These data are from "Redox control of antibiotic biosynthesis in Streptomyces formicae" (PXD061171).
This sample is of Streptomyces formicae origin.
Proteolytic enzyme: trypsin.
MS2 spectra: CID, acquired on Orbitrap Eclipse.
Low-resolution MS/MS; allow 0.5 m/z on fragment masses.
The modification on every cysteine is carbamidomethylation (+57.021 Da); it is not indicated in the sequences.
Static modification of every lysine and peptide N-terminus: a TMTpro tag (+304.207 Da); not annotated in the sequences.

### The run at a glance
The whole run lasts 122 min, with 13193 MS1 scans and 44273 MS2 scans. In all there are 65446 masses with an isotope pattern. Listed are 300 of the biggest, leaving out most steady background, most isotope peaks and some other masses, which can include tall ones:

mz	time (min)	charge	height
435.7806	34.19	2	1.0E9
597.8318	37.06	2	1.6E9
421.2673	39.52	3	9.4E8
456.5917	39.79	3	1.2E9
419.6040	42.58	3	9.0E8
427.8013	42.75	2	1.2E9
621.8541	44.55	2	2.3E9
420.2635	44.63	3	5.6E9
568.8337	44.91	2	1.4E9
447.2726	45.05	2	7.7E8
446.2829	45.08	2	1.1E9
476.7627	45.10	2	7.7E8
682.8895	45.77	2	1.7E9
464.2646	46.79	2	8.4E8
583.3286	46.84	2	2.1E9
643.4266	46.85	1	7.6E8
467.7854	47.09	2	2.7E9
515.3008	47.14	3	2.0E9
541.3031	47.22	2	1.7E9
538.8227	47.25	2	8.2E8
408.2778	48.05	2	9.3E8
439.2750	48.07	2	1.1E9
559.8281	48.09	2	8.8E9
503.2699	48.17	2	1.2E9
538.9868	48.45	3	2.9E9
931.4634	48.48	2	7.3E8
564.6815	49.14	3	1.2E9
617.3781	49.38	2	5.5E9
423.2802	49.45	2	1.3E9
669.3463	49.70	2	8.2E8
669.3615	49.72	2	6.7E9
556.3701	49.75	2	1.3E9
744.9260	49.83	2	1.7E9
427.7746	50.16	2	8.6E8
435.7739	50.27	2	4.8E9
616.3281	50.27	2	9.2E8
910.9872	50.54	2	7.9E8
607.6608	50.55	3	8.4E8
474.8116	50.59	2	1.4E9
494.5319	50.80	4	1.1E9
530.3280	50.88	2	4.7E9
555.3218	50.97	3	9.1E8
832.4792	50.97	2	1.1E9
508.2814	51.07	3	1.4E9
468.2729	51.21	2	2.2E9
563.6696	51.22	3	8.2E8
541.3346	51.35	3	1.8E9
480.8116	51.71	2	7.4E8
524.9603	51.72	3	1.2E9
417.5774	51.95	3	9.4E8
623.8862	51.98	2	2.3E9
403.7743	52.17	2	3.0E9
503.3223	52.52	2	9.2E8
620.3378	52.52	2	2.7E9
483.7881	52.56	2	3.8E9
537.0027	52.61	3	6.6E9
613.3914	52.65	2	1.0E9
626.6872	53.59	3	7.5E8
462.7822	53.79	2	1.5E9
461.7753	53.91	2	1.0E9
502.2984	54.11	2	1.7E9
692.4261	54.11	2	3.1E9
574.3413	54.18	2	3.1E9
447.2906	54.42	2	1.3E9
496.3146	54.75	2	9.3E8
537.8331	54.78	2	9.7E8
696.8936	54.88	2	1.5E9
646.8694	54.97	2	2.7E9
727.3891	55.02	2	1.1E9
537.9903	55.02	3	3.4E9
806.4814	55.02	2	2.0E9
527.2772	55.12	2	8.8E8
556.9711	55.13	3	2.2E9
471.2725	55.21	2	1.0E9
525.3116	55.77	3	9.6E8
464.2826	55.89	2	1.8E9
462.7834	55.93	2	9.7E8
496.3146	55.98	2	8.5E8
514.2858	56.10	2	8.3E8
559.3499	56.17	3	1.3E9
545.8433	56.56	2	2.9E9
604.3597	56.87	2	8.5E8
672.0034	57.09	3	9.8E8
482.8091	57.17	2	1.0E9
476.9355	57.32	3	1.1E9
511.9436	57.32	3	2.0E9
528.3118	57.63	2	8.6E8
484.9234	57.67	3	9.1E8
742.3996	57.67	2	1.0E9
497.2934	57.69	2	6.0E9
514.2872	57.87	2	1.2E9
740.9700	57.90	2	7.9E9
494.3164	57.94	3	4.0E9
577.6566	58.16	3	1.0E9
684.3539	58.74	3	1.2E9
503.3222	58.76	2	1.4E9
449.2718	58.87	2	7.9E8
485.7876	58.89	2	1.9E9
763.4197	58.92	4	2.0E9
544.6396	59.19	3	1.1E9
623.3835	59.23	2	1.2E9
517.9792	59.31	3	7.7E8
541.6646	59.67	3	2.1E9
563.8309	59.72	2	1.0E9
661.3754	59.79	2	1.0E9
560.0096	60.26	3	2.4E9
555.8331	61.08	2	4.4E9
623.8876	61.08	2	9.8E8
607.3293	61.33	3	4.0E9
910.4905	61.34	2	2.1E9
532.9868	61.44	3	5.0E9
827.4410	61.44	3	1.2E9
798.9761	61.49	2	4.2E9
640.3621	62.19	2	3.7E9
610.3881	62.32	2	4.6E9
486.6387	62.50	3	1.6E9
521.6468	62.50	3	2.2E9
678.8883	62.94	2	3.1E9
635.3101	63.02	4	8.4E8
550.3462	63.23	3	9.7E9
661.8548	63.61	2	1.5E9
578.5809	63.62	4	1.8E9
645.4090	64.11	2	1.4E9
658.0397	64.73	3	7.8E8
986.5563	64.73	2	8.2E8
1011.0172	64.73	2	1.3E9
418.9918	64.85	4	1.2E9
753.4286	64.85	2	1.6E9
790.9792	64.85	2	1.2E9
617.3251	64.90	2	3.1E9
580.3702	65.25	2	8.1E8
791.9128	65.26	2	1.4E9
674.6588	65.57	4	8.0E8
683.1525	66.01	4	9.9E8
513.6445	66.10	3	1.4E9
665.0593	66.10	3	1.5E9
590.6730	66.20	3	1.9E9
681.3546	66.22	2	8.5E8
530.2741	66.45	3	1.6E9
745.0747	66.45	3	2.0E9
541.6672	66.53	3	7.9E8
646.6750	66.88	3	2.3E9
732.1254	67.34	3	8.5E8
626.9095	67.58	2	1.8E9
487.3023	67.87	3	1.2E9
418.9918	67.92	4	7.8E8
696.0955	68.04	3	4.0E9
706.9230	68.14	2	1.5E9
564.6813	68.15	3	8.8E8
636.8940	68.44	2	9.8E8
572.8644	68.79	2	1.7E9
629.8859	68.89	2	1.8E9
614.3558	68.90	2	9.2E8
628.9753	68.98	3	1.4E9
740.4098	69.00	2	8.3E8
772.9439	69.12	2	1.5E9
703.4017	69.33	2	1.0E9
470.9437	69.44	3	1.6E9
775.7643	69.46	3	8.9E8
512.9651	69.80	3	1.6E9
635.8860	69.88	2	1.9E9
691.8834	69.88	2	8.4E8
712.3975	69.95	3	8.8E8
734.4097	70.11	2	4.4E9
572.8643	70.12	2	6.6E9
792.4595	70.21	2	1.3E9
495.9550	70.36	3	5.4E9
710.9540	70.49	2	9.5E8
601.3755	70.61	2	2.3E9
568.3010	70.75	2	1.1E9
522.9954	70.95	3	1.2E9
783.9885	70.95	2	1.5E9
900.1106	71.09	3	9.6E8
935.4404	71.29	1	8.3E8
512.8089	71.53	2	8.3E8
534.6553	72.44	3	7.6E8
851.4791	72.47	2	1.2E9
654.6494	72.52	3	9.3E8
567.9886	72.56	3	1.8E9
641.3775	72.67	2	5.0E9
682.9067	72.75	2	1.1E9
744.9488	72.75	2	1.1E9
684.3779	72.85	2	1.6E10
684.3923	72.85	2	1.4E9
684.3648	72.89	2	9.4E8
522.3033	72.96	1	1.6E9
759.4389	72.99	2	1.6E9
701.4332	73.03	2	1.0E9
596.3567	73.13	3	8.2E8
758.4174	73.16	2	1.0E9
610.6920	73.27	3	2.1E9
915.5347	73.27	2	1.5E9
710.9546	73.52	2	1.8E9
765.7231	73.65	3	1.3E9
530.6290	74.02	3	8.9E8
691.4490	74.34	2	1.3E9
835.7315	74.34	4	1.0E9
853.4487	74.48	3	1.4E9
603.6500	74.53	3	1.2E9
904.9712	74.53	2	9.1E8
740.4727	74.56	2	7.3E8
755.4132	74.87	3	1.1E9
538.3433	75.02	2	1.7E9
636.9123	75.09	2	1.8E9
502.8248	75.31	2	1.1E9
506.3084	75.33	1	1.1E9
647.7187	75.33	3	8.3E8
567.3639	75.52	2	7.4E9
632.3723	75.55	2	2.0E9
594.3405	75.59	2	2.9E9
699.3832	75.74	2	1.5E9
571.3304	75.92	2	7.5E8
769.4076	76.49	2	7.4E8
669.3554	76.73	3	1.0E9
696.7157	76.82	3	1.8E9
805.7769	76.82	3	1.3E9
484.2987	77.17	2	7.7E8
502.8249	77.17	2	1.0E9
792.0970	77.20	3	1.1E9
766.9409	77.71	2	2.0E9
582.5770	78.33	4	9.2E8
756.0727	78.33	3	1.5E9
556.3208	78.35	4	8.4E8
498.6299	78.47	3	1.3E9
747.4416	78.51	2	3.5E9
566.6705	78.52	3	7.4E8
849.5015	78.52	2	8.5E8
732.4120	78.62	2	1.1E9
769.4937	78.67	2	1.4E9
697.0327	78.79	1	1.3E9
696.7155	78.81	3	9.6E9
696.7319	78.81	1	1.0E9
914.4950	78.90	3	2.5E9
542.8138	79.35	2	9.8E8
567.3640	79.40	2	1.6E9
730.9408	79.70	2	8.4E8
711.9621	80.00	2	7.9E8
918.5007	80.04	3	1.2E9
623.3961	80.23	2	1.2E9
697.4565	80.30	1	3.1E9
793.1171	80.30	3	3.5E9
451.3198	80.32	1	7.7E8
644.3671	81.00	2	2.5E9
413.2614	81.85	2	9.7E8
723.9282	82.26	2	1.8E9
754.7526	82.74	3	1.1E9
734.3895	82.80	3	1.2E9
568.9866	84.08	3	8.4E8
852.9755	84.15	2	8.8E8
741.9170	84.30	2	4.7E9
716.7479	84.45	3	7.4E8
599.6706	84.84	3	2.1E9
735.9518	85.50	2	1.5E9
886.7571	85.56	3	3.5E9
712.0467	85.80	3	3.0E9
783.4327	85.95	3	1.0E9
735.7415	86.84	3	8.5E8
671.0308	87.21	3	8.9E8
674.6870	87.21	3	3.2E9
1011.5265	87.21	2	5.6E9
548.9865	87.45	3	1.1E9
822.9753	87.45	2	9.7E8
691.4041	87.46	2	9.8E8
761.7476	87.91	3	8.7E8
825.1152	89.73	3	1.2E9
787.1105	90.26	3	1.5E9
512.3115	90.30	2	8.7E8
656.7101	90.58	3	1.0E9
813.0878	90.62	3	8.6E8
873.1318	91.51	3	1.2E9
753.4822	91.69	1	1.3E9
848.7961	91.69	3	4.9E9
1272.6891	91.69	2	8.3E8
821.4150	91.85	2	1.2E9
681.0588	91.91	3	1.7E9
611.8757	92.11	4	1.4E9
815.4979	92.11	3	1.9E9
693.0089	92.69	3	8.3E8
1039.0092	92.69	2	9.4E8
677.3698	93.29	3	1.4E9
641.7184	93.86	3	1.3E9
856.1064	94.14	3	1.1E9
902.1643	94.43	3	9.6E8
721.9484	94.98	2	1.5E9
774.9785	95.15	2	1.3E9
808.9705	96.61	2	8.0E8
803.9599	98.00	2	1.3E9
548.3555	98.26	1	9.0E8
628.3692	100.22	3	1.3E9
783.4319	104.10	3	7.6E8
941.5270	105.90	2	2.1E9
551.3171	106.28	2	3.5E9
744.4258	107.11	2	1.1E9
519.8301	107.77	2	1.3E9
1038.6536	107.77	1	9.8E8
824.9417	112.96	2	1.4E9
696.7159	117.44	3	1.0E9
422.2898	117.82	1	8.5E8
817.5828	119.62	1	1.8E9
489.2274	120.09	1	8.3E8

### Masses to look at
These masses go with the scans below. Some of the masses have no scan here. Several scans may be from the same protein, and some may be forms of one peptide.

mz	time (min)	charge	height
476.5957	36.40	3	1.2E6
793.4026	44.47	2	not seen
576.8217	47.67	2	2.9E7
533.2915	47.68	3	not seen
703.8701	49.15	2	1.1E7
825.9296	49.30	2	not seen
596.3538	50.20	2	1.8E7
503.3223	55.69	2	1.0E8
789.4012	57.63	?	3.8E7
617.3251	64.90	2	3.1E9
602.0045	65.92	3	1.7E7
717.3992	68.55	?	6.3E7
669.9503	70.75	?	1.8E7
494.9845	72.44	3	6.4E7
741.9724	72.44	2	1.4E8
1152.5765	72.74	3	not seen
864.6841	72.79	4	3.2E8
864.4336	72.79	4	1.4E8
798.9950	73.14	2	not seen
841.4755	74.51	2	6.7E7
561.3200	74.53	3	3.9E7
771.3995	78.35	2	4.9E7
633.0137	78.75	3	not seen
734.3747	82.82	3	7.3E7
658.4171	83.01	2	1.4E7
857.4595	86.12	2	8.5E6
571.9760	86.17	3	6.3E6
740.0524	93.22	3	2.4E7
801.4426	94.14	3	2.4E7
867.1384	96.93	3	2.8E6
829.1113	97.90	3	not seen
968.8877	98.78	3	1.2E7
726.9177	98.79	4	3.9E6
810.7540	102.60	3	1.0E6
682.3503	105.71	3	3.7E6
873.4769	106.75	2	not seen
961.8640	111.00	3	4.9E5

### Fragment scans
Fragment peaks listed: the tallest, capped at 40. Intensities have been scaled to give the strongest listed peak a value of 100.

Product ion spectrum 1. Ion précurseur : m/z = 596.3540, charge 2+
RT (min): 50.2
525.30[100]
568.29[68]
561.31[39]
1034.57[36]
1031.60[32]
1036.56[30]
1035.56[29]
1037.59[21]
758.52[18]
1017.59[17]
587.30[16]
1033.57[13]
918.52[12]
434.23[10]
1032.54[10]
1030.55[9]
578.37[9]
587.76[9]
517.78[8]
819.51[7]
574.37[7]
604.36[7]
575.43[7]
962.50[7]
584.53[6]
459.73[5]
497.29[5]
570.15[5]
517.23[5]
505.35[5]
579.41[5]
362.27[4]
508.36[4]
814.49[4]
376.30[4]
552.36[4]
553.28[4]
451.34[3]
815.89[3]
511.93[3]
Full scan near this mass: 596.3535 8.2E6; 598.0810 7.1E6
Leading candidate: EAVTNVVR
Assignment confidence: good
Runners-up: -
Fragment ions:
- y7, 758.52
- b1, 434.23
- b2, 505.35
- b3, 604.36
- b5, 819.51
- b6, 918.52
- b7, 1017.59

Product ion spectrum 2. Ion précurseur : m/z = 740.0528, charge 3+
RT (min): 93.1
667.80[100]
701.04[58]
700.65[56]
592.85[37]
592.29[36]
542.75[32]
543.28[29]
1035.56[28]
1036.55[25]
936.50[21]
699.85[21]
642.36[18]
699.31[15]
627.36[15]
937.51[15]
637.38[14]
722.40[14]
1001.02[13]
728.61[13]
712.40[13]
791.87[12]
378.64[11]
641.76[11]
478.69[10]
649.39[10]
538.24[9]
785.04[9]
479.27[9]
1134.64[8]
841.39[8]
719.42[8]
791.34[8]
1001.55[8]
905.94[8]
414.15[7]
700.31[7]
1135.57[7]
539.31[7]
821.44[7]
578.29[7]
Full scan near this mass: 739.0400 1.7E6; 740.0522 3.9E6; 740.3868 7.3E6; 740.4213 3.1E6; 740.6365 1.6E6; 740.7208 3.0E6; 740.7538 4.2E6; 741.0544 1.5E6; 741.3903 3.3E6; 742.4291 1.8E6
Leading candidate: AAGHDAEQVVDALVEFSR
Assignment confidence: firm
Runners-up: -
Fragment ions:
- y4, 538.24
- y5, 637.38
- y7, 821.44
- y8, 936.50
- y9, 1035.56
- y10, 1134.64
- b5^2, 378.64
- b6^2, 414.15
- b7^2, 478.69
- b8^2, 542.75
- b9^2, 592.29
- b10^2, 641.76
- b11^2, 699.85
- b13^2, 791.87
- b14^2, 841.39
- b15^2, 905.94
- y8+i, 937.51
- y10+i, 1135.57

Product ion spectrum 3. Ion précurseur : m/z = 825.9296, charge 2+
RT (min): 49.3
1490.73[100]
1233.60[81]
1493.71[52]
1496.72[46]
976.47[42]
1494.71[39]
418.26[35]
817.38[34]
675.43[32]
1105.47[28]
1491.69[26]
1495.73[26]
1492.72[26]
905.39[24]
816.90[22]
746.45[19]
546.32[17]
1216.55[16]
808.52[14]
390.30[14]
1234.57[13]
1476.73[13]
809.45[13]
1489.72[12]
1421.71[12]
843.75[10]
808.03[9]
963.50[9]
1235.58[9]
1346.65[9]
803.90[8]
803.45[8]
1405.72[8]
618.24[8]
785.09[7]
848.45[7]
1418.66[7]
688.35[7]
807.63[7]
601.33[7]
Leading candidate: IQEAGCSNAGLAR
Assignment confidence: firm
Runners-up: -
Fragment ions:
- y6, 601.33
- y7, 688.35
- y8, 848.45
- y9, 905.39
- y10, 976.47
- y11, 1105.47
- y12, 1233.60
- b1, 418.26
- b2, 546.32
- b3, 675.43
- b4, 746.45
- b5, 803.45
- b6, 963.50
- b11, 1405.72
- b12, 1476.73
- y12-NH3, 1216.55
- a1, 390.30
- precursor-H2O^2, 817.38
- y12+i, 1234.57

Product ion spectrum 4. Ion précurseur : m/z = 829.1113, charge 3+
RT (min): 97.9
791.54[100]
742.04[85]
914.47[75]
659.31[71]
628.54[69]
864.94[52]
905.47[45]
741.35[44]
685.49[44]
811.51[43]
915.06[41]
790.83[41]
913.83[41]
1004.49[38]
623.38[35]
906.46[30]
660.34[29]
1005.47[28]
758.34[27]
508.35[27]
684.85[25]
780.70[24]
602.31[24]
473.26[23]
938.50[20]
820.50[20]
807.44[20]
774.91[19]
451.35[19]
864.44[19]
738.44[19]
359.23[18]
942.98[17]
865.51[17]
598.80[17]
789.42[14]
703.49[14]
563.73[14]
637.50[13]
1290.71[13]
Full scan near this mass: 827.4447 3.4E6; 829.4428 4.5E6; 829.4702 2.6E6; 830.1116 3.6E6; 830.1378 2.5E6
Leading candidate: SLVVMQYADGIVFVGENPSR
Assignment confidence: good
Runners-up: -
Fragment ions:
- y3, 359.23
- y4, 473.26
- y5, 602.31
- y6, 659.31
- y7, 758.34
- y8, 905.47
- y9, 1004.49
- b4, 703.49
- b8^2, 598.80
- b10^2, 684.85
- b12^2, 790.83
- b13^2, 864.94
- b14^2, 914.47
- b15^2, 942.98
- b11^2 or y7-NH3, 741.35
- y6+i, 660.34
- y8+i, 906.46
- y9+i, 1005.47

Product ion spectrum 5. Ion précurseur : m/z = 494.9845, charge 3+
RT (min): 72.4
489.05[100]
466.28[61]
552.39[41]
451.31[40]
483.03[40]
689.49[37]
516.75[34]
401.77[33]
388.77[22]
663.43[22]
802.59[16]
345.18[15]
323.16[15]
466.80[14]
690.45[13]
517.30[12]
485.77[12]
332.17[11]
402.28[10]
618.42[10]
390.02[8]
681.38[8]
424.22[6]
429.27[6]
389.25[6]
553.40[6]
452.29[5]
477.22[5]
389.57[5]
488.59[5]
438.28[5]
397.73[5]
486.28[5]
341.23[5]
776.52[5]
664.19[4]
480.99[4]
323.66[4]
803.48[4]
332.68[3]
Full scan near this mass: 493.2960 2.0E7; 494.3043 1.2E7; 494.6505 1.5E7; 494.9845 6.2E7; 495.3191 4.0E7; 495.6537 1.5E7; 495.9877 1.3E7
Leading candidate: TVLALETK
Assignment confidence: firm
Runners-up: -
Fragment ions:
- y1, 451.31
- y2, 552.39
- y3, 681.38
- y3^2, 341.23
- y4^2, 397.73
- b3, 618.42
- b4, 689.49
- b4^2, 345.18
- b5, 802.59
- b5^2, 401.77
- b6^2, 466.28
- b7^2, 516.75
- y3-H2O, 663.43
- y4-H2O, 776.52
- y4-H2O^2, 388.77
- precursor-H2O^3, 489.05
- y1+i, 452.29
- y2+i, 553.40
- b4+i, 690.45
- b5+i, 803.48

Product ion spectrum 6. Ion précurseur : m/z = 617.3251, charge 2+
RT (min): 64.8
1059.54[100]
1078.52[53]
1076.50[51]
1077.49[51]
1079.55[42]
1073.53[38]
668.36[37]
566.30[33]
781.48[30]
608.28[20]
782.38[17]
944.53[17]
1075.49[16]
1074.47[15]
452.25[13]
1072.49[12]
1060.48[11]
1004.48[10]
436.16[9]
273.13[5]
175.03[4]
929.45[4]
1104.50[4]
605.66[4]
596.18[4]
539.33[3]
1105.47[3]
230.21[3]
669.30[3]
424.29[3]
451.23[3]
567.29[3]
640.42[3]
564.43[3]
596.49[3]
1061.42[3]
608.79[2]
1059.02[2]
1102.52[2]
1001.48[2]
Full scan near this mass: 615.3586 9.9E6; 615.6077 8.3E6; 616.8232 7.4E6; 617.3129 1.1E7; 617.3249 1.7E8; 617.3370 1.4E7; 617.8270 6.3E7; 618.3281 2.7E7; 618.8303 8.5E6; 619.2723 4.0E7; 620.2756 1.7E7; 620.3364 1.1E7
Leading candidate: FSEIYDR
Assignment confidence: good
Runners-up: FSELYDR - speculative
The I/L forms fit the peaks equally well.
Fragment ions (best match):
- y1, 175.03
- y4, 566.30
- y6, 782.38
- b1, 452.25
- b2, 539.33
- b3, 668.36
- b4, 781.48
- b5, 944.53
- b6, 1059.54
- y2-NH3, 273.13
- y3-NH3, 436.16
- a1, 424.29
- a3, 640.42
- precursor-H2O^2, 608.28
- y4+i, 567.29
- b3+i, 669.30
- b6+i, 1060.48

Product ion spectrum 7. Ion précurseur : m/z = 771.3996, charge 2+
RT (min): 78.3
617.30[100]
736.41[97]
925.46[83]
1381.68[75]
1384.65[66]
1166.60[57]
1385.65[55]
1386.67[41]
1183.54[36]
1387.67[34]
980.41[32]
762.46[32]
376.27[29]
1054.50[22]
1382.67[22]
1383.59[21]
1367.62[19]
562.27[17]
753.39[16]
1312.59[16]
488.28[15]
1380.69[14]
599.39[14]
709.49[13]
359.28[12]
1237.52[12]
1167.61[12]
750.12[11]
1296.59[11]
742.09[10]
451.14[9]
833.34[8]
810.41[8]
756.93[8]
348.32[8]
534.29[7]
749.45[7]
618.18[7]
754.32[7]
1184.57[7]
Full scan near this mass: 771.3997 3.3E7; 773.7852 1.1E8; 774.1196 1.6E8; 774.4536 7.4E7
Leading candidate: AWFTDEELAR
Assignment confidence: firm
Runners-up: -
Fragment ions:
- y3, 359.28
- y4, 488.28
- y5, 617.30
- y7, 833.34
- y8, 980.41
- y9, 1166.60
- b1, 376.27
- b2, 562.27
- b3, 709.49
- b4, 810.41
- b5, 925.46
- b6, 1054.50
- b7, 1183.54
- b8, 1296.59
- b9, 1367.62
- y5-H2O, 599.39
- a1, 348.32
- a2, 534.29
- precursor-H2O^2, 762.46
- y5+i, 618.18
- y9+i, 1167.61
- b7+i, 1184.57

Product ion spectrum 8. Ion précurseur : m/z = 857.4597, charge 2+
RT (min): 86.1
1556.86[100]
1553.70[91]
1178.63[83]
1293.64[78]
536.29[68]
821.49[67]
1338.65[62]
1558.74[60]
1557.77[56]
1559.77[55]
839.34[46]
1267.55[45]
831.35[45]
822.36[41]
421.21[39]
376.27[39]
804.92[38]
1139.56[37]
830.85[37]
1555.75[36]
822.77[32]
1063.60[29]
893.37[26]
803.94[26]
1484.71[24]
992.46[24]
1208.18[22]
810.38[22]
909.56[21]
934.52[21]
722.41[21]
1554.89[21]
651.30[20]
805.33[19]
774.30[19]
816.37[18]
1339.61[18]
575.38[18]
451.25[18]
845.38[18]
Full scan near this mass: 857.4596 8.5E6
Leading candidate: AAGAFVIEDDFVR
Assignment confidence: firm
Runners-up: -
Fragment ions:
- y3, 421.21
- y4, 536.29
- y5, 651.30
- y7, 893.37
- y8, 992.46
- y9, 1139.56
- y11, 1267.55
- y12, 1338.65
- b1, 376.27
- b4, 575.38
- b5, 722.41
- b6, 821.49
- b7, 934.52
- b8, 1063.60
- b9, 1178.63
- b10, 1293.64
- b6+i, 822.36
- y12+i, 1339.61

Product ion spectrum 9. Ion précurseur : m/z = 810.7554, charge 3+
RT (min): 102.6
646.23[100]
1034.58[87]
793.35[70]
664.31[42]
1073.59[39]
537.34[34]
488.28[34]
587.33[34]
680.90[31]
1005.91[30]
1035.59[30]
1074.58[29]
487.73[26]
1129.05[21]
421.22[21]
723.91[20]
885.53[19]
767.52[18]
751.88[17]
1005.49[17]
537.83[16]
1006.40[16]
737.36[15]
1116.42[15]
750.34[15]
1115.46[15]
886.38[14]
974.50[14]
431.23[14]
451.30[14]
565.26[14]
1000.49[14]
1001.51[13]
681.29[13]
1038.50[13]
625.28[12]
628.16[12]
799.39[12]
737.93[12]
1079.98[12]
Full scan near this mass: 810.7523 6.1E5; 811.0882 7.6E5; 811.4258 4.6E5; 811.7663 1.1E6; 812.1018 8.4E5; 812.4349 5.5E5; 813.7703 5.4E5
Leading candidate: AQEDLLVLEDDPYGFFVR
Assignment confidence: good
Runners-up: -
Fragment ions:
- y3, 421.22
- y5, 625.28
- y7, 885.53
- y8, 1000.49
- y9, 1115.46
- b6, 974.50
- b7, 1073.59
- b7^2, 537.34
- b15^2, 1005.91
- b17^2, 1129.05
- b7+i, 1074.58

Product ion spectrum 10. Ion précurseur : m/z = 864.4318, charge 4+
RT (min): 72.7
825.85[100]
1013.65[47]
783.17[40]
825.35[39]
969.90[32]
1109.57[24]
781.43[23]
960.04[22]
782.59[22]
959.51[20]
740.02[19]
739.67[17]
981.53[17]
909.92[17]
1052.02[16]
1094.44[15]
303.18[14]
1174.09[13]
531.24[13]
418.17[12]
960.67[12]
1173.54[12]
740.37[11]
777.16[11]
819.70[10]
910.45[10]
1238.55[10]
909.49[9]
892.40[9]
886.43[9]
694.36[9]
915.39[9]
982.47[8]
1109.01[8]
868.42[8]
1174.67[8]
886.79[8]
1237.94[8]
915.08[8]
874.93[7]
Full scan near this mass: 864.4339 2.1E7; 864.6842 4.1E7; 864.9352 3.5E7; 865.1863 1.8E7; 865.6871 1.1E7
Leading candidate: LPHDGSIVDEHGSVAVGGNAEQISSYLDQR
Assignment confidence: firm
Runners-up: -
Fragment ions:
- y2, 303.18
- y3, 418.17
- y4, 531.24
- y5, 694.36
- y6, 781.43
- y7, 868.42
- y8, 981.53
- y9, 1109.57
- y10, 1238.55
- b14^2, 874.93
- b15^2, 909.92
- b16^2, 959.51
- b21^2, 1173.54
- b21^3, 783.17
- b22^2, 1237.94
- b22^3, 825.85
- b24^3, 892.40
- b29^3, 1094.44
- y21^3 or b20^3, 739.67
- y21^2 or b20^2, 1109.01
- y8+i, 982.47

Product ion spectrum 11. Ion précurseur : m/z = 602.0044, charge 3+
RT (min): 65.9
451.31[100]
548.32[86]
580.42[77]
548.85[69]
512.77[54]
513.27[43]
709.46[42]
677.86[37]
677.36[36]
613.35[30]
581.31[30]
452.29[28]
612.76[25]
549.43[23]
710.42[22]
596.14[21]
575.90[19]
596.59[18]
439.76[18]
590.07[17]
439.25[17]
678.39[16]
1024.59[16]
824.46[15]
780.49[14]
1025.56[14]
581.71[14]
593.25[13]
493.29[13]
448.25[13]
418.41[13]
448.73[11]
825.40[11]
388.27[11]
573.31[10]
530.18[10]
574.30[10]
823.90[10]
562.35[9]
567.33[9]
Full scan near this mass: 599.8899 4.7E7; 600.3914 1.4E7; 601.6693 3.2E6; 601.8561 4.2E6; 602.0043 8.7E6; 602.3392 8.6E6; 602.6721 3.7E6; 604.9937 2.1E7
Leading candidate: LAYATAEAEEK
Assignment confidence: firm
Runners-up: -
Fragment ions:
- y1, 451.31
- y2, 580.42
- y3, 709.46
- y4, 780.49
- b1, 418.41
- b5, 824.46
- b6^2, 448.25
- b7, 1024.59
- b7^2, 512.77
- b8^2, 548.32
- b9^2, 612.76
- b10^2, 677.36
- y2-H2O, 562.35
- b6-H2O^2, 439.25
- precursor-H2O^3, 596.14
- y1+i, 452.29
- y2+i, 581.31
- y3+i, 710.42

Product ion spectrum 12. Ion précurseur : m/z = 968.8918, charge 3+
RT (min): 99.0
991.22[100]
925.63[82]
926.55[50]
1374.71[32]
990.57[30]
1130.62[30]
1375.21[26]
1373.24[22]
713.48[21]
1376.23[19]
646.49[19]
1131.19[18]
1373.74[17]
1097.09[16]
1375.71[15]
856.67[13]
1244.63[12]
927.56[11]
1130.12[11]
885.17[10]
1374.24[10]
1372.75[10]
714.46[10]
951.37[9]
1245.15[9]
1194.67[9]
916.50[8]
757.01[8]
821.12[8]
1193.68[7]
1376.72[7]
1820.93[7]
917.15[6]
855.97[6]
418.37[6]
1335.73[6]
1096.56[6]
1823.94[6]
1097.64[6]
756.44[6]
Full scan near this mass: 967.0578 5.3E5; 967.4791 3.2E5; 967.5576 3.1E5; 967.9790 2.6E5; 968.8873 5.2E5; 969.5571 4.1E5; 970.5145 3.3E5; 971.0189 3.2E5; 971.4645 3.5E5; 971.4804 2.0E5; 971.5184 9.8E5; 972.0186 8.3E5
Leading candidate: LLDIAVRPVTEGAAGPDPDAILAAVR
Assignment confidence: good
Runners-up: -
Fragment ions:
- y7, 713.48
- y9, 925.63
- y12, 1194.67
- y23^2, 1130.62
- y25^2, 1244.63
- b1, 418.37
- b3, 646.49
- b11^2, 756.44
- b14^2, 855.97
- b17^2, 990.57
- b19^2, 1097.09
- b22^2, 1245.15
- y7+i, 714.46
- y9+i, 926.55

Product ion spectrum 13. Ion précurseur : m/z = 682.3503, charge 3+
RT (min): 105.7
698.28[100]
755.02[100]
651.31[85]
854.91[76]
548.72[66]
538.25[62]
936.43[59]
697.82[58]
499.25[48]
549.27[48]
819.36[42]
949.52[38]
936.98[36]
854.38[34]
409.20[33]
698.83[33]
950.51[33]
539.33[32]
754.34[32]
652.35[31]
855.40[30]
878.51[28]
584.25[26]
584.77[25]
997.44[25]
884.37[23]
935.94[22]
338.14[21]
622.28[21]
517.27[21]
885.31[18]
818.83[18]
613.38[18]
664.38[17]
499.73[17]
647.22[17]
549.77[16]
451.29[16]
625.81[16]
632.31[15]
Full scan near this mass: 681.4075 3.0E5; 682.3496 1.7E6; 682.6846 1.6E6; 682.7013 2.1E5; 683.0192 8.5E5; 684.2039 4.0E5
Leading candidate: AMM[Oxidation]DDLVANLLEAYR
Assignment confidence: tentative
Runners-up: AM[Oxidation]MDDLVANLLEAYR - tentative
The doubt is over which residue is modified.
Fragment ions (best match):
- y2, 338.14
- y3, 409.20
- y4, 538.25
- y5, 651.31
- y7, 878.51
- y8, 949.52
- b5, 884.37
- b6, 997.44
- b7^2, 548.72
- b8^2, 584.25
- b10^2, 698.28
- b11^2, 754.34
- b12^2, 819.36
- b13^2, 854.91
- b14^2, 936.43
- b9-H2O^2, 632.31
- y5+i, 652.35

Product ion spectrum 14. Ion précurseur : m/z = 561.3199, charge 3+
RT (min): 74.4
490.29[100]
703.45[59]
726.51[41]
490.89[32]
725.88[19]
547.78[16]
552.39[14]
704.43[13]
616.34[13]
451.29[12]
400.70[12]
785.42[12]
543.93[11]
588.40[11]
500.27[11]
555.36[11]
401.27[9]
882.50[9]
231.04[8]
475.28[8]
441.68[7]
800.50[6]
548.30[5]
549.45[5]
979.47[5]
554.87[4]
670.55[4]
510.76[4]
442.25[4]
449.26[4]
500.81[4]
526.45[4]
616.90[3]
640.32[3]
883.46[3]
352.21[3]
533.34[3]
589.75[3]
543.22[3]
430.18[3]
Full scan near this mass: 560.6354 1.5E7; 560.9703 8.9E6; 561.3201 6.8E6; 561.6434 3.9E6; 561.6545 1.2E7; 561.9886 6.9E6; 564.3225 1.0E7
Leading candidate: AVIDPPPGLIDDR
Assignment confidence: good
Runners-up: -
Fragment ions:
- y7, 785.42
- y8, 882.50
- y8^2, 441.68
- y9, 979.47
- y9^2, 490.29
- y10^2, 547.78
- b2, 475.28
- b3, 588.40
- b4, 703.45
- b5, 800.50
- b6^2, 449.26
- b8^2, 526.45
- y4-H2O, 500.27
- precursor-H2O^3, 555.36
- b4+i, 704.43
- y8+i, 883.46

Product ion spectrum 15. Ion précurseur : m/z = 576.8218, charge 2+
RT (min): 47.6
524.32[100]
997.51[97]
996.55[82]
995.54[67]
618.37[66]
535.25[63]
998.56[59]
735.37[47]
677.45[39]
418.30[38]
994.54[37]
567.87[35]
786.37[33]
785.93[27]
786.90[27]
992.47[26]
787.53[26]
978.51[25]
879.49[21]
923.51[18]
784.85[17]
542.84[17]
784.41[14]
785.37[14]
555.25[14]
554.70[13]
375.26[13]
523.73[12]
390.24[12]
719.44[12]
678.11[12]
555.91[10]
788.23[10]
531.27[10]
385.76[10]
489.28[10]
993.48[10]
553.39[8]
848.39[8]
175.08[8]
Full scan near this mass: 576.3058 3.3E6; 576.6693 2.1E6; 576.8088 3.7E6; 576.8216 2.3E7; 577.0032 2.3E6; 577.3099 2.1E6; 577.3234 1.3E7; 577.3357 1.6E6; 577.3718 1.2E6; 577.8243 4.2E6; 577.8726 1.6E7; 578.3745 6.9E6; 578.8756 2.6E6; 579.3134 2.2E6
Leading candidate: IAETCVR
Assignment confidence: firm
Runners-up: -
Fragment ions:
- y1, 175.08
- y4, 535.25
- y6, 735.37
- b1, 418.30
- b2, 489.28
- b3, 618.37
- b4, 719.44
- b5, 879.49
- b6, 978.51
- a1, 390.24
- precursor-H2O^2, 567.87

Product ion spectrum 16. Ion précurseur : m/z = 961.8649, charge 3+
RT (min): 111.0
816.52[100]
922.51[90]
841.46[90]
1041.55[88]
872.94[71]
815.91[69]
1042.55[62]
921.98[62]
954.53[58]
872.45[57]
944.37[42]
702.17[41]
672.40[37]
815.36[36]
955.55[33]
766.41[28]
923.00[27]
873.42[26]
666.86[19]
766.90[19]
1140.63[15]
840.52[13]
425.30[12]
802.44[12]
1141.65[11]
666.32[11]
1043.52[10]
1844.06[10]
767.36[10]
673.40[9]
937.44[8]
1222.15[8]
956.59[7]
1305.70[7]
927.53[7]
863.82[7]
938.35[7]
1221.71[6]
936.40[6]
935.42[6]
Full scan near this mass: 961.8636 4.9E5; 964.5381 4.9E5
Leading candidate: LVATGDLDELAEVLVSPGQPLWTR
Assignment confidence: tentative
Runners-up: -
Fragment ions:
- y5, 672.40
- y8, 954.53
- y9, 1041.55
- y10, 1140.63
- b10^2, 666.86
- b11^2, 702.17
- b12^2, 766.41
- b13^2, 815.91
- b14^2, 872.94
- b15^2, 922.51
- y7-NH3, 840.52
- y8-H2O, 936.40
- y8-NH3, 937.44
- y5+i, 673.40
- y10+i, 1141.65

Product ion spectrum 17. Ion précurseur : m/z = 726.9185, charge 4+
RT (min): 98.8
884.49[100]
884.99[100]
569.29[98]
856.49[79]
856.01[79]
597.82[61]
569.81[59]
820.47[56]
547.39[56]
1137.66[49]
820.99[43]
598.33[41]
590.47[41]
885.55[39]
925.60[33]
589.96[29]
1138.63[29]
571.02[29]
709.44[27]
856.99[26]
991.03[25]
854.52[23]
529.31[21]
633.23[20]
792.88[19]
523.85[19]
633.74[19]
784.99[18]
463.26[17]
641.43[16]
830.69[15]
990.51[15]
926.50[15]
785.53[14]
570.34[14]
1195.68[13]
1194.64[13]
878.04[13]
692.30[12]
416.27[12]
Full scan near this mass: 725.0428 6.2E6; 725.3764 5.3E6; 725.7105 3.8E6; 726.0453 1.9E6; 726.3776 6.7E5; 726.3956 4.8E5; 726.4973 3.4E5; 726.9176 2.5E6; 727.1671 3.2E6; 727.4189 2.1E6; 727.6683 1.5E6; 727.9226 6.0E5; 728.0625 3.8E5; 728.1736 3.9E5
The same neutral mass as scan 12, at another charge and at about the same time. Shared peaks include scan 12's b17^2, y9 and y12.
Leading candidate: LLDIAVRPVTEGAAGPDPDAILAAVR
Assignment confidence: good
Runners-up: -
Fragment ions:
- y4, 416.27
- y5, 529.31
- y9, 925.60
- y9^2, 463.26
- y11, 1137.66
- y11^2, 569.29
- y12, 1194.64
- y12^2, 597.82
- y13^2, 633.23
- b5, 830.69
- b9^2, 641.43
- b10^2, 692.30
- b12^2, 784.99
- b13^2, 820.47
- b14^2, 856.49
- b15^2, 884.49
- b17^2, 991.03
- y9+i, 926.50
- y11+i, 1138.63

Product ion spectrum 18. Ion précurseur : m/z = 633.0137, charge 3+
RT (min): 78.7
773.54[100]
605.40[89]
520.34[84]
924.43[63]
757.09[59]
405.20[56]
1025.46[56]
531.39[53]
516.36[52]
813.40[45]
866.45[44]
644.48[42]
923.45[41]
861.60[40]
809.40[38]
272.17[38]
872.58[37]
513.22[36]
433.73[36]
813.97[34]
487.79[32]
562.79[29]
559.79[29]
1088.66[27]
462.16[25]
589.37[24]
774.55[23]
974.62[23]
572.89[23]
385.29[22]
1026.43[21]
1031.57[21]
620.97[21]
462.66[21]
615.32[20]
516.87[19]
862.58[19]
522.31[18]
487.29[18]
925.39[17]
Leading candidate: LIIEVTDGDDHLPR
Assignment confidence: firm
Runners-up: -
Fragment ions:
- y2, 272.17
- y3, 385.29
- y4, 522.31
- y7, 809.40
- y7^2, 405.20
- y8, 924.43
- y8^2, 462.66
- y9, 1025.46
- y9^2, 513.22
- y10^2, 562.79
- b2, 531.39
- b3, 644.48
- b4, 773.54
- b5, 872.58
- b6^2, 487.29
- b7, 1088.66
- b11^2, 757.09
- b12^2, 813.40
- b4+i, 774.55
- y8+i, 925.39
- y9+i, 1026.43

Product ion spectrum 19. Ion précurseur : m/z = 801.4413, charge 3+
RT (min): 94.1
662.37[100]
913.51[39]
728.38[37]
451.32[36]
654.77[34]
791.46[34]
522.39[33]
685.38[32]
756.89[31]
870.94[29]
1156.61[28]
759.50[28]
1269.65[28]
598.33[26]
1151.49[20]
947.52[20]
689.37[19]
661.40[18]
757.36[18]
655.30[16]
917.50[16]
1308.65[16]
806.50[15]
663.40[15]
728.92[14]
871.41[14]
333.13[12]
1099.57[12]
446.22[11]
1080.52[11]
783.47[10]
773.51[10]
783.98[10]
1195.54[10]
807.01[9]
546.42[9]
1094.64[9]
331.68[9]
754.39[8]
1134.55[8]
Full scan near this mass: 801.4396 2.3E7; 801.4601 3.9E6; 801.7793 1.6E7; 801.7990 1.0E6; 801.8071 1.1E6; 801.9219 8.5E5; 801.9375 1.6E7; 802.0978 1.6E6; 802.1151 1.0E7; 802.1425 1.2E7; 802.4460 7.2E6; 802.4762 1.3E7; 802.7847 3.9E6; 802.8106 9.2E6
Leading candidate: GALGGVSSDFLFGVEPNK
Assignment confidence: firm
Runners-up: -
Fragment ions:
- y1, 451.32
- y3, 662.37
- y3^2, 331.68
- y4, 791.46
- y6, 947.52
- y7, 1094.64
- b3, 546.42
- b6, 759.50
- b10, 1195.54
- b10^2, 598.33
- b11, 1308.65
- b11^2, 654.77
- b12^2, 728.38
- b13^2, 756.89
- b14^2, 806.50
- b15^2, 870.94
- y4-H2O, 773.51
- y3+i, 663.40

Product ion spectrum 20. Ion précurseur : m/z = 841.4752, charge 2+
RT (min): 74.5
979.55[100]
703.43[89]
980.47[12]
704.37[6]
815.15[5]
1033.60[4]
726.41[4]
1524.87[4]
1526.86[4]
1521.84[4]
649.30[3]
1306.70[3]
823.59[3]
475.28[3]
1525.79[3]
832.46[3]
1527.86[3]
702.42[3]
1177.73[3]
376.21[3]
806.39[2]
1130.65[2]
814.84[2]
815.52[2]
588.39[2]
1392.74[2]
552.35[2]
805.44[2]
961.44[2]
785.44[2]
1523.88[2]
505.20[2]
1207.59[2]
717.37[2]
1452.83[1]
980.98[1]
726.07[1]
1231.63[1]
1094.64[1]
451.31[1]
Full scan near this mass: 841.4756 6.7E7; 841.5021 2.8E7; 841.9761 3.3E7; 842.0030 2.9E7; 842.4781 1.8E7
Same neutral mass as scan 14, in a different charge state and at about the same time. Recurring here: that scan's b2, b3, b4 and y9.
Leading candidate: AVIDPPPGLIDDR
Assignment confidence: firm
Runners-up: -
Fragment ions:
- y9, 979.55
- y12, 1306.70
- b1, 376.21
- b2, 475.28
- b3, 588.39
- b4, 703.43
- b11, 1392.74
- b8-H2O, 1033.60
- precursor-H2O^2, 832.46
- b4+i, 704.37
- y9+i, 980.47

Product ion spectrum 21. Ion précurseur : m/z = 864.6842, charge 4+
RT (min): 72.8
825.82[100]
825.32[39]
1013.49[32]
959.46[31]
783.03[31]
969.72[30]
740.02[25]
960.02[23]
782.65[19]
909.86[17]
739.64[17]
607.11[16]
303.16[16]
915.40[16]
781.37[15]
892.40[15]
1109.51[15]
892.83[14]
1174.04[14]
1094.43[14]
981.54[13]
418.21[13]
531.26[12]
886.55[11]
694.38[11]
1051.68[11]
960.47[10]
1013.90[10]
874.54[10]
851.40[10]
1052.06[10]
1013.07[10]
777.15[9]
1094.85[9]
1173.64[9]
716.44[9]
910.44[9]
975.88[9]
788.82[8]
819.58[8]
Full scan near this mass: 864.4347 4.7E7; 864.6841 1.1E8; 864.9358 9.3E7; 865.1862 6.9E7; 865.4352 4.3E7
Leading candidate: LPHDGSIVDEHGSVAVGGNAEQISSYLDQR selected as M+1
Assignment confidence: firm
Runners-up: -
Fragment ions:
- y2, 303.16
- y3, 418.21
- y4, 531.26
- y5, 694.38
- y6, 781.37
- y8, 981.54
- y9, 1109.51
- b14^2, 874.54
- b15^2, 909.86
- b15^3, 607.11
- b16^2, 959.46
- b21^2, 1174.04
- b21^3, 783.03
- b22^3, 825.82
- b24^3, 892.40
- b28^3, 1051.68
- b29^3, 1094.43
- y7-NH3, 851.40
- y21^3 or b20^3, 740.02
- b27^3 or y29^3, 1013.49

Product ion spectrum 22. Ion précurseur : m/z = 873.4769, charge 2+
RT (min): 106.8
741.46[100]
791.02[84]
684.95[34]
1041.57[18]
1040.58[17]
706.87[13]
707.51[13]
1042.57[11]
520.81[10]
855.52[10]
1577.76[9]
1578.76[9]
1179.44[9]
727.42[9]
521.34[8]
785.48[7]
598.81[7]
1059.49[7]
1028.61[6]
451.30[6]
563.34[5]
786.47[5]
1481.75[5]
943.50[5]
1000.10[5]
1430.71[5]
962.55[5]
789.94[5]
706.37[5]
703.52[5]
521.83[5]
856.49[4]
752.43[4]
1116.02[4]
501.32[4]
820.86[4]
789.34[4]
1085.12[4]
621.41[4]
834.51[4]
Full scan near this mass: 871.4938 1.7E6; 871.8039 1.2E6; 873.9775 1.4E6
Leading candidate: SLVVMQYADGIVF
Assignment confidence: good
Runners-up: -
Fragment ions:
- y6, 621.41
- b4, 703.52
- b5, 834.51
- b6, 962.55
- b11, 1481.75

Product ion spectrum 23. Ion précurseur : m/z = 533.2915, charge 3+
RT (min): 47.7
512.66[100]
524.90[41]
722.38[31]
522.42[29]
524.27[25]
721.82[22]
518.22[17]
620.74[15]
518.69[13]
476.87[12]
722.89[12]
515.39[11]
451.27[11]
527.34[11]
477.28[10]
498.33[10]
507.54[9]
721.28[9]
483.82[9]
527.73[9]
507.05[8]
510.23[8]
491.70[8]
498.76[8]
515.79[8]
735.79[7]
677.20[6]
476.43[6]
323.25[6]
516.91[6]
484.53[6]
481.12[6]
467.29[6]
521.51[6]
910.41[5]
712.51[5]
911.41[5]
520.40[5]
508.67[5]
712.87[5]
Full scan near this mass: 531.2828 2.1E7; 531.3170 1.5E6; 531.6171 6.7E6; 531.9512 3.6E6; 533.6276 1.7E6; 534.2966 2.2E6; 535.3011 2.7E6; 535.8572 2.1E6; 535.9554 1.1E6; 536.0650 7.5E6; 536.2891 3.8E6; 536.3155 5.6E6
Leading candidate: no confident match

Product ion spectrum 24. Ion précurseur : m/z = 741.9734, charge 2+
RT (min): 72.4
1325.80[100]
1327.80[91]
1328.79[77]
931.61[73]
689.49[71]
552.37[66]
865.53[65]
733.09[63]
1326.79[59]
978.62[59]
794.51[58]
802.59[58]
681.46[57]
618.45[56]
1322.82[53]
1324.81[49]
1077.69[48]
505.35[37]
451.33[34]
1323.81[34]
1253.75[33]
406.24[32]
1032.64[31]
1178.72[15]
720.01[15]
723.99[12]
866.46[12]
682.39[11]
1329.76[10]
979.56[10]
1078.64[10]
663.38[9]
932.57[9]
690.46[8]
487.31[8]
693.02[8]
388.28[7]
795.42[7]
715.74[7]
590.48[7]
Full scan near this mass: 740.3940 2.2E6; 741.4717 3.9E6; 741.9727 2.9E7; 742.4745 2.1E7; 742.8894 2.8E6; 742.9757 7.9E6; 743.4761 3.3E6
The same neutral mass as scan 5, at another charge and at about the same time. The peaks in common include that scan's b3, b4, b5, y1, y2 and y3.
Leading candidate: TVLALETK
Assignment confidence: firm
Runners-up: -
Fragment ions:
- y1, 451.33
- y2, 552.37
- y3, 681.46
- y4, 794.51
- y5, 865.53
- y6, 978.62
- y7, 1077.69
- b1, 406.24
- b2, 505.35
- b3, 618.45
- b4, 689.49
- b5, 802.59
- b6, 931.61
- b7, 1032.64
- y3-H2O, 663.38
- b2-H2O, 487.31
- a3, 590.48
- precursor-H2O^2, 733.09
- y3+i, 682.39
- b4+i, 690.46
- y4+i, 795.42
- y5+i, 866.46
- b6+i, 932.57
- y6+i, 979.56
- y7+i, 1078.64

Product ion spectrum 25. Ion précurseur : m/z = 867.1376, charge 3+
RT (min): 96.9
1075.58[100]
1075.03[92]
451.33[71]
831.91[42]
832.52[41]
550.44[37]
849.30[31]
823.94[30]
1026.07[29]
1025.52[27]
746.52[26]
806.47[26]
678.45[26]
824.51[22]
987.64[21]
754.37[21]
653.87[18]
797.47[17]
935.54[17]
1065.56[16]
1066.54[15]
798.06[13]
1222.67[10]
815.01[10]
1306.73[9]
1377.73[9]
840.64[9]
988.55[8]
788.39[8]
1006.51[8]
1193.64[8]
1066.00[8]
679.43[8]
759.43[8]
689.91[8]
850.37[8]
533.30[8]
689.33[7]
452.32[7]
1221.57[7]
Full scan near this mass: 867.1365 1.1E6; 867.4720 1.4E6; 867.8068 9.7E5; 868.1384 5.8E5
Leading candidate: SSWGPFVQLADTAEQQVK
Assignment confidence: firm
Runners-up: -
Fragment ions:
- y1, 451.33
- y2, 550.44
- y3, 678.45
- y4, 806.47
- y5, 935.54
- y6, 1006.51
- y8, 1222.67
- b7, 1065.56
- b8, 1193.64
- b9, 1306.73
- b9^2, 653.87
- b10, 1377.73
- b10^2, 689.33
- b12^2, 797.47
- b16^2, 1025.52
- b17^2, 1075.03
- b13-H2O^2, 823.94
- b17-H2O^2, 1066.00
- y1+i, 452.32
- y3+i, 679.43

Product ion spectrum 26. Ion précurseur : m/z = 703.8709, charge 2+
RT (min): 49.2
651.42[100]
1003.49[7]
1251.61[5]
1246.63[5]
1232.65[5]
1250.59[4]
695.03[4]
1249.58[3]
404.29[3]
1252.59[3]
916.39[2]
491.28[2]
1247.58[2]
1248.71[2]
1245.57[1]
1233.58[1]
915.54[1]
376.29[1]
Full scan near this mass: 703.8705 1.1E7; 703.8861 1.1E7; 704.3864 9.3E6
Leading candidate: VSPQQAMADR
Assignment confidence: good
Runners-up: -
Fragment ions:
- y8, 916.39
- y9, 1003.49
- b1, 404.29
- b2, 491.28
- b6, 915.54
- b9, 1232.65
- a1, 376.29
- precursor-H2O^2, 695.03
- b9+i, 1233.58

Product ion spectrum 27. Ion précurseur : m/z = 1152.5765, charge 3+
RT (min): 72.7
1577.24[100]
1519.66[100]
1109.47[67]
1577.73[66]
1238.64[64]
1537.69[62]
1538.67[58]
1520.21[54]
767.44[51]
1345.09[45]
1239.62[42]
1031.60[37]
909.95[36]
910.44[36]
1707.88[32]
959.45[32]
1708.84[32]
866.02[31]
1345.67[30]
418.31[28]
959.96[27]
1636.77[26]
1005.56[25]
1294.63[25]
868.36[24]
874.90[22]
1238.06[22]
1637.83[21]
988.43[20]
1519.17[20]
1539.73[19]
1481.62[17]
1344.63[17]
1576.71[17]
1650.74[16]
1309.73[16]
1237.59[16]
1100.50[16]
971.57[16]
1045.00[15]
Leading candidate: LPHDGSIVDEHGSVAVGGN[Deamidated]AEQISSYLDQR
Assignment confidence: tentative
Runners-up: LPHDGSIVDEHGSVAVGGNAEQISSYLDQR selected as M+1 - tentative; LPHDGSIVDEHGSVAVGGNAEQ[Deamidated]ISSYLDQR - speculative
The 1 Da shift has two readings: isotope or deamidation.
Fragment ions (best match):
- y7, 868.36
- y11, 1309.73
- y13, 1481.62
- y14, 1538.67
- y20^2, 1045.00
- y26^2, 1345.09
- b1, 418.31
- b4, 767.44
- b14^2, 874.90
- b15^2, 909.95
- b16^2, 959.45
- b17^2, 988.43
- b22^2, 1238.06
- b23^2, 1294.63
- b28^2, 1577.24
- b20-H2O^2 or y21-H2O^2, 1100.50
- y10 or b9, 1238.64
- y29^2 or b27^2, 1519.66
- y14+i, 1539.73

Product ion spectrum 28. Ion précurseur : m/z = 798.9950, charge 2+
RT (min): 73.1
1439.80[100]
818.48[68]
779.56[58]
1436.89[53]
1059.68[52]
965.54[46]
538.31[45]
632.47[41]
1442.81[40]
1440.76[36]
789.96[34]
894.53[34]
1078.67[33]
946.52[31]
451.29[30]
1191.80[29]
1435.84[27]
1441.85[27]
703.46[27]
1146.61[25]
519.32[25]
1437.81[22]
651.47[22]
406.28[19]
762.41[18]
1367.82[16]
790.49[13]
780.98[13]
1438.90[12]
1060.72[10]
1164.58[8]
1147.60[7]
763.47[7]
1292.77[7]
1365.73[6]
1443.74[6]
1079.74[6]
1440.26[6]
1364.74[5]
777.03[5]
Leading candidate: TLLADQLSK
Assignment confidence: firm
Runners-up: -
Fragment ions:
- y1, 451.29
- y2, 538.31
- y3, 651.47
- y4, 779.56
- y5, 894.53
- y6, 965.54
- y7, 1078.67
- y8, 1191.80
- b1, 406.28
- b2, 519.32
- b3, 632.47
- b4, 703.46
- b5, 818.48
- b6, 946.52
- b7, 1059.68
- b8, 1146.61
- y4-NH3, 762.41
- precursor-H2O^2, 789.96
- y4-NH3+i, 763.47
- b7+i, 1060.72
- y7+i, 1079.74
- b8+i, 1147.60

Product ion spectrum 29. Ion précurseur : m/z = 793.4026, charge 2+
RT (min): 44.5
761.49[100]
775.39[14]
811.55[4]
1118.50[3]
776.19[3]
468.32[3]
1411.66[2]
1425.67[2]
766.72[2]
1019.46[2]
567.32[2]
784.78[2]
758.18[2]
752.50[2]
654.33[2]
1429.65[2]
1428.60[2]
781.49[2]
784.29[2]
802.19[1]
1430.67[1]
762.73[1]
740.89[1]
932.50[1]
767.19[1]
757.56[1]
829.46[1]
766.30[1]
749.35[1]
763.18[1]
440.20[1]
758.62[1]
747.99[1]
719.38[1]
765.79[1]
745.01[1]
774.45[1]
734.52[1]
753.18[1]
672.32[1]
Leading candidate: YVSPQQAM[Oxidation]ADR
Assignment confidence: tentative
Runners-up: -
Fragment ions:
- y9, 1019.46
- y10, 1118.50
- b1, 468.32
- b2, 567.32
- b3, 654.33
- b10, 1411.66

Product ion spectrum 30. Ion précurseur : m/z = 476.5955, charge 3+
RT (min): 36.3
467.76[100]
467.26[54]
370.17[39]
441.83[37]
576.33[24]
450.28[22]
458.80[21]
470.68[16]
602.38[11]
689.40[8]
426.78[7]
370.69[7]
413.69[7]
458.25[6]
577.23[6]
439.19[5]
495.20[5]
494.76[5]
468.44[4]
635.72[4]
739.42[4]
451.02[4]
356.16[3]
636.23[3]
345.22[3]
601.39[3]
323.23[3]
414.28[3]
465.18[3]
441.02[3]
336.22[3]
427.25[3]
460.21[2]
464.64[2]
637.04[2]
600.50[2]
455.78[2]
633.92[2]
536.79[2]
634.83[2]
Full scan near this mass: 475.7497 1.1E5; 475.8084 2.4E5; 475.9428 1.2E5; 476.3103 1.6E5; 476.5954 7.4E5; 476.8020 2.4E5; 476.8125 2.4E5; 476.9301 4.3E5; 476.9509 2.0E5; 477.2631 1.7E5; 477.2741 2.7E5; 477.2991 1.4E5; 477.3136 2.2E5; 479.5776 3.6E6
Leading candidate: APEHIHTYR
Assignment confidence: firm
Runners-up: -
Fragment ions:
- y3, 439.19
- y4, 576.33
- y5, 689.40
- y5^2, 345.22
- b3, 602.38
- b4, 739.42
- b4^2, 370.17
- b5^2, 426.78
- precursor-H2O^3, 470.68
- y4+i, 577.23

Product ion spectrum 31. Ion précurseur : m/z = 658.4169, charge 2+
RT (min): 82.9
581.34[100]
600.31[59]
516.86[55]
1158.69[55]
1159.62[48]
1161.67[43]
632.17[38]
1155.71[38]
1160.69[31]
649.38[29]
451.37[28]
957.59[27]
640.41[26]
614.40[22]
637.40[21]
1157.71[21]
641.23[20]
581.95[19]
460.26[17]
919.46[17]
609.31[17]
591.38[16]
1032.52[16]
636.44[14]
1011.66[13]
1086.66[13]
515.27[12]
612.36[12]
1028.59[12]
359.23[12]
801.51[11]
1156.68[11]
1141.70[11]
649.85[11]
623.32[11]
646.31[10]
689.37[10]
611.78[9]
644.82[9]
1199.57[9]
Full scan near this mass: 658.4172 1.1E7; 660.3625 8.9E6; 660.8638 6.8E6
Leading candidate: PIVTIEALR
Assignment confidence: fair
Runners-up: -
Fragment ions:
- y3, 359.23
- y7, 801.51
- b2, 515.27
- b3, 614.40
- b6, 957.59
- b7, 1028.59
- b8, 1141.70
- precursor-H2O^2, 649.38

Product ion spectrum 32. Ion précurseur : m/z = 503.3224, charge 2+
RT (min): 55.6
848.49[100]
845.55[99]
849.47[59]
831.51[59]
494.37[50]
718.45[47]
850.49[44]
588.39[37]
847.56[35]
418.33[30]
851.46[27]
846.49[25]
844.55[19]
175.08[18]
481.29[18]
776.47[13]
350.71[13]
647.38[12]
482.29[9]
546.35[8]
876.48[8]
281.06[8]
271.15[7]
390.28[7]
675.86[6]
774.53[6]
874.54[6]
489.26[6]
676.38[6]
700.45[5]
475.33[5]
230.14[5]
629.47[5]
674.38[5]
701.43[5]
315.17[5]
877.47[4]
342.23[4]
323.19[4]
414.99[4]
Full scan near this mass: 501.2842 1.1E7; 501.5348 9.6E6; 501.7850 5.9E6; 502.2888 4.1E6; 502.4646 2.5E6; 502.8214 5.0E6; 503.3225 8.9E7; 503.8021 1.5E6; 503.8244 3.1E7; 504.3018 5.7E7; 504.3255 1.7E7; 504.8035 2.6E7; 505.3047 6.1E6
Leading candidate: IGATALR
Assignment confidence: good
Runners-up: -
Fragment ions:
- y1, 175.08
- y6, 588.39
- b1, 418.33
- b2, 475.33
- b3, 546.35
- b4, 647.38
- b5, 718.45
- b6, 831.51
- y2-NH3, 271.15
- y3-NH3, 342.23
- b4-H2O, 629.47
- b5-H2O, 700.45
- a1, 390.28
- precursor-H2O^2, 494.37

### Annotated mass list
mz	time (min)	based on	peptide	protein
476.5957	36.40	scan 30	APEHIHTYR	DNA 3'-5' helicase (A0A291QB03)
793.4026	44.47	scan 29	YVSPQQAM[Oxidation]ADR (uncertain)	prcA, if the peptide is right
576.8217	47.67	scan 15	IAETCVR	Peptidase, M13 family (PepO) (A0A291QN07)
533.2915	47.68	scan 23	unknown	-
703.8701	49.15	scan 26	VSPQQAMADR	prcA
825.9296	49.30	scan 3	IQEAGCSNAGLAR	Putative transcriptional regulator (A0A291QAQ6)
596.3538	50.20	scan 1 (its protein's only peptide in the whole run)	EAVTNVVR	Sensor histidine kinase (A0A291QFK1) (rests on one peptide)
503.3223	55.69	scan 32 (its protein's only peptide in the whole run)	IGATALR	Membrane protein (A0A291QBK7) (rests on one peptide)
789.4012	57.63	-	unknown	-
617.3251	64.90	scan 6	FSEIYDR	prcA
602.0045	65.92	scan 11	LAYATAEAEEK	DNA 3'-5' helicase (A0A291QB03)
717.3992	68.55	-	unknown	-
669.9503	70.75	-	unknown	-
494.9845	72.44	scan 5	TVLALETK	Peptidase, M13 family (PepO) (A0A291QN07)
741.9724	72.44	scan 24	TVLALETK	Peptidase, M13 family (PepO) (A0A291QN07)
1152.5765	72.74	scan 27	LPHDGSIVDEHGSVAVGGN[Deamidated]AEQISSYLDQR (uncertain)	prcA
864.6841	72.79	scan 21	LPHDGSIVDEHGSVAVGGNAEQISSYLDQR selected as M+1	prcA
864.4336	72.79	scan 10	LPHDGSIVDEHGSVAVGGNAEQISSYLDQR	prcA
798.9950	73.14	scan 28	TLLADQLSK	Putative aminotransferase (A0A291QJI4)
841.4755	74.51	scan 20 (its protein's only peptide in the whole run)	AVIDPPPGLIDDR	rimM (rests on one peptide)
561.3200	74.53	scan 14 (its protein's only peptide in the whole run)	AVIDPPPGLIDDR	rimM (rests on one peptide)
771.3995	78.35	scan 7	AWFTDEELAR	Uncharacterized protein (A0A291QGR8)
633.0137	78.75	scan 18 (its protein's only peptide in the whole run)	LIIEVTDGDDHLPR	Serine/threonine-protein phosphatase (A0ABY3WTL0) (rests on one peptide)
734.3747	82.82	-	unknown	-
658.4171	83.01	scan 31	PIVTIEALR (uncertain)	Uncharacterized protein (A0A291QGR8), if the peptide is right
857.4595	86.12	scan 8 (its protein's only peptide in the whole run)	AAGAFVIEDDFVR	Transcriptional regulator, GntR family domain / Aspartate aminotransferase (A0A291Q3R0) (rests on one peptide)
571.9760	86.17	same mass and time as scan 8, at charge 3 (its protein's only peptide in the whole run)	AAGAFVIEDDFVR	Transcriptional regulator, GntR family domain / Aspartate aminotransferase (A0A291Q3R0) (rests on one peptide)
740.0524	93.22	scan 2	AAGHDAEQVVDALVEFSR	DNA 3'-5' helicase (A0A291QB03)
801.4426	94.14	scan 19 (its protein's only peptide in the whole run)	GALGGVSSDFLFGVEPNK	Oligopeptide transport integral membrane protein (A0A291QGK0) (rests on one peptide)
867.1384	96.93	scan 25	SSWGPFVQLADTAEQQVK	Peptidase, M13 family (PepO) (A0A291QN07)
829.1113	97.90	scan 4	SLVVMQYADGIVFVGENPSR	prcA
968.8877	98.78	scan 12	LLDIAVRPVTEGAAGPDPDAILAAVR	Putative aminotransferase (A0A291QJI4)
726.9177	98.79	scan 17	LLDIAVRPVTEGAAGPDPDAILAAVR	Putative aminotransferase (A0A291QJI4)
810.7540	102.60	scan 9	AQEDLLVLEDDPYGFFVR	Putative aminotransferase (A0A291QJI4)
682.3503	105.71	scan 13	AMM[Oxidation]DDLVANLLEAYR (site uncertain)	Peptidase, M13 family (PepO) (A0A291QN07)
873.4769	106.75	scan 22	SLVVMQYADGIVF	prcA
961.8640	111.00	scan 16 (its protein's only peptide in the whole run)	LVATGDLDELAEVLVSPGQPLWTR (uncertain)	Adenylosuccinate lyase (A0A291QJR5), if the peptide is right (rests on one peptide)

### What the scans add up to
- Scans 2, 11 and 30: 3 peptides of DNA 3'-5' helicase (KY5_3639c, A0A291QB03). These scans cover residues 38-46, 57-74 and 375-385 of its 547 residues.
- Scans 4, 6, 10, 21, 22, 26 and 27: 5 peptides of Proteasome subunit alpha (prcA, A0A291Q4N4). These scans cover residues 7-16, 29-48, 53-59 and 140-169 of its 261 residues. Scan 29 may belong here too.
- Scans 5, 13, 15, 24 and 25: 4 peptides of Peptidase, M13 family (PepO) (KY5_7856, A0A291QN07). These scans cover residues 40-57, 199-206, 255-261 and 353-367 of its 655 residues.
- Scans 9, 12, 17 and 28: 3 peptides of Putative aminotransferase (KY5_6710c, A0A291QJI4). These scans cover residues 161-186, 225-242 and 292-300 of its 447 residues.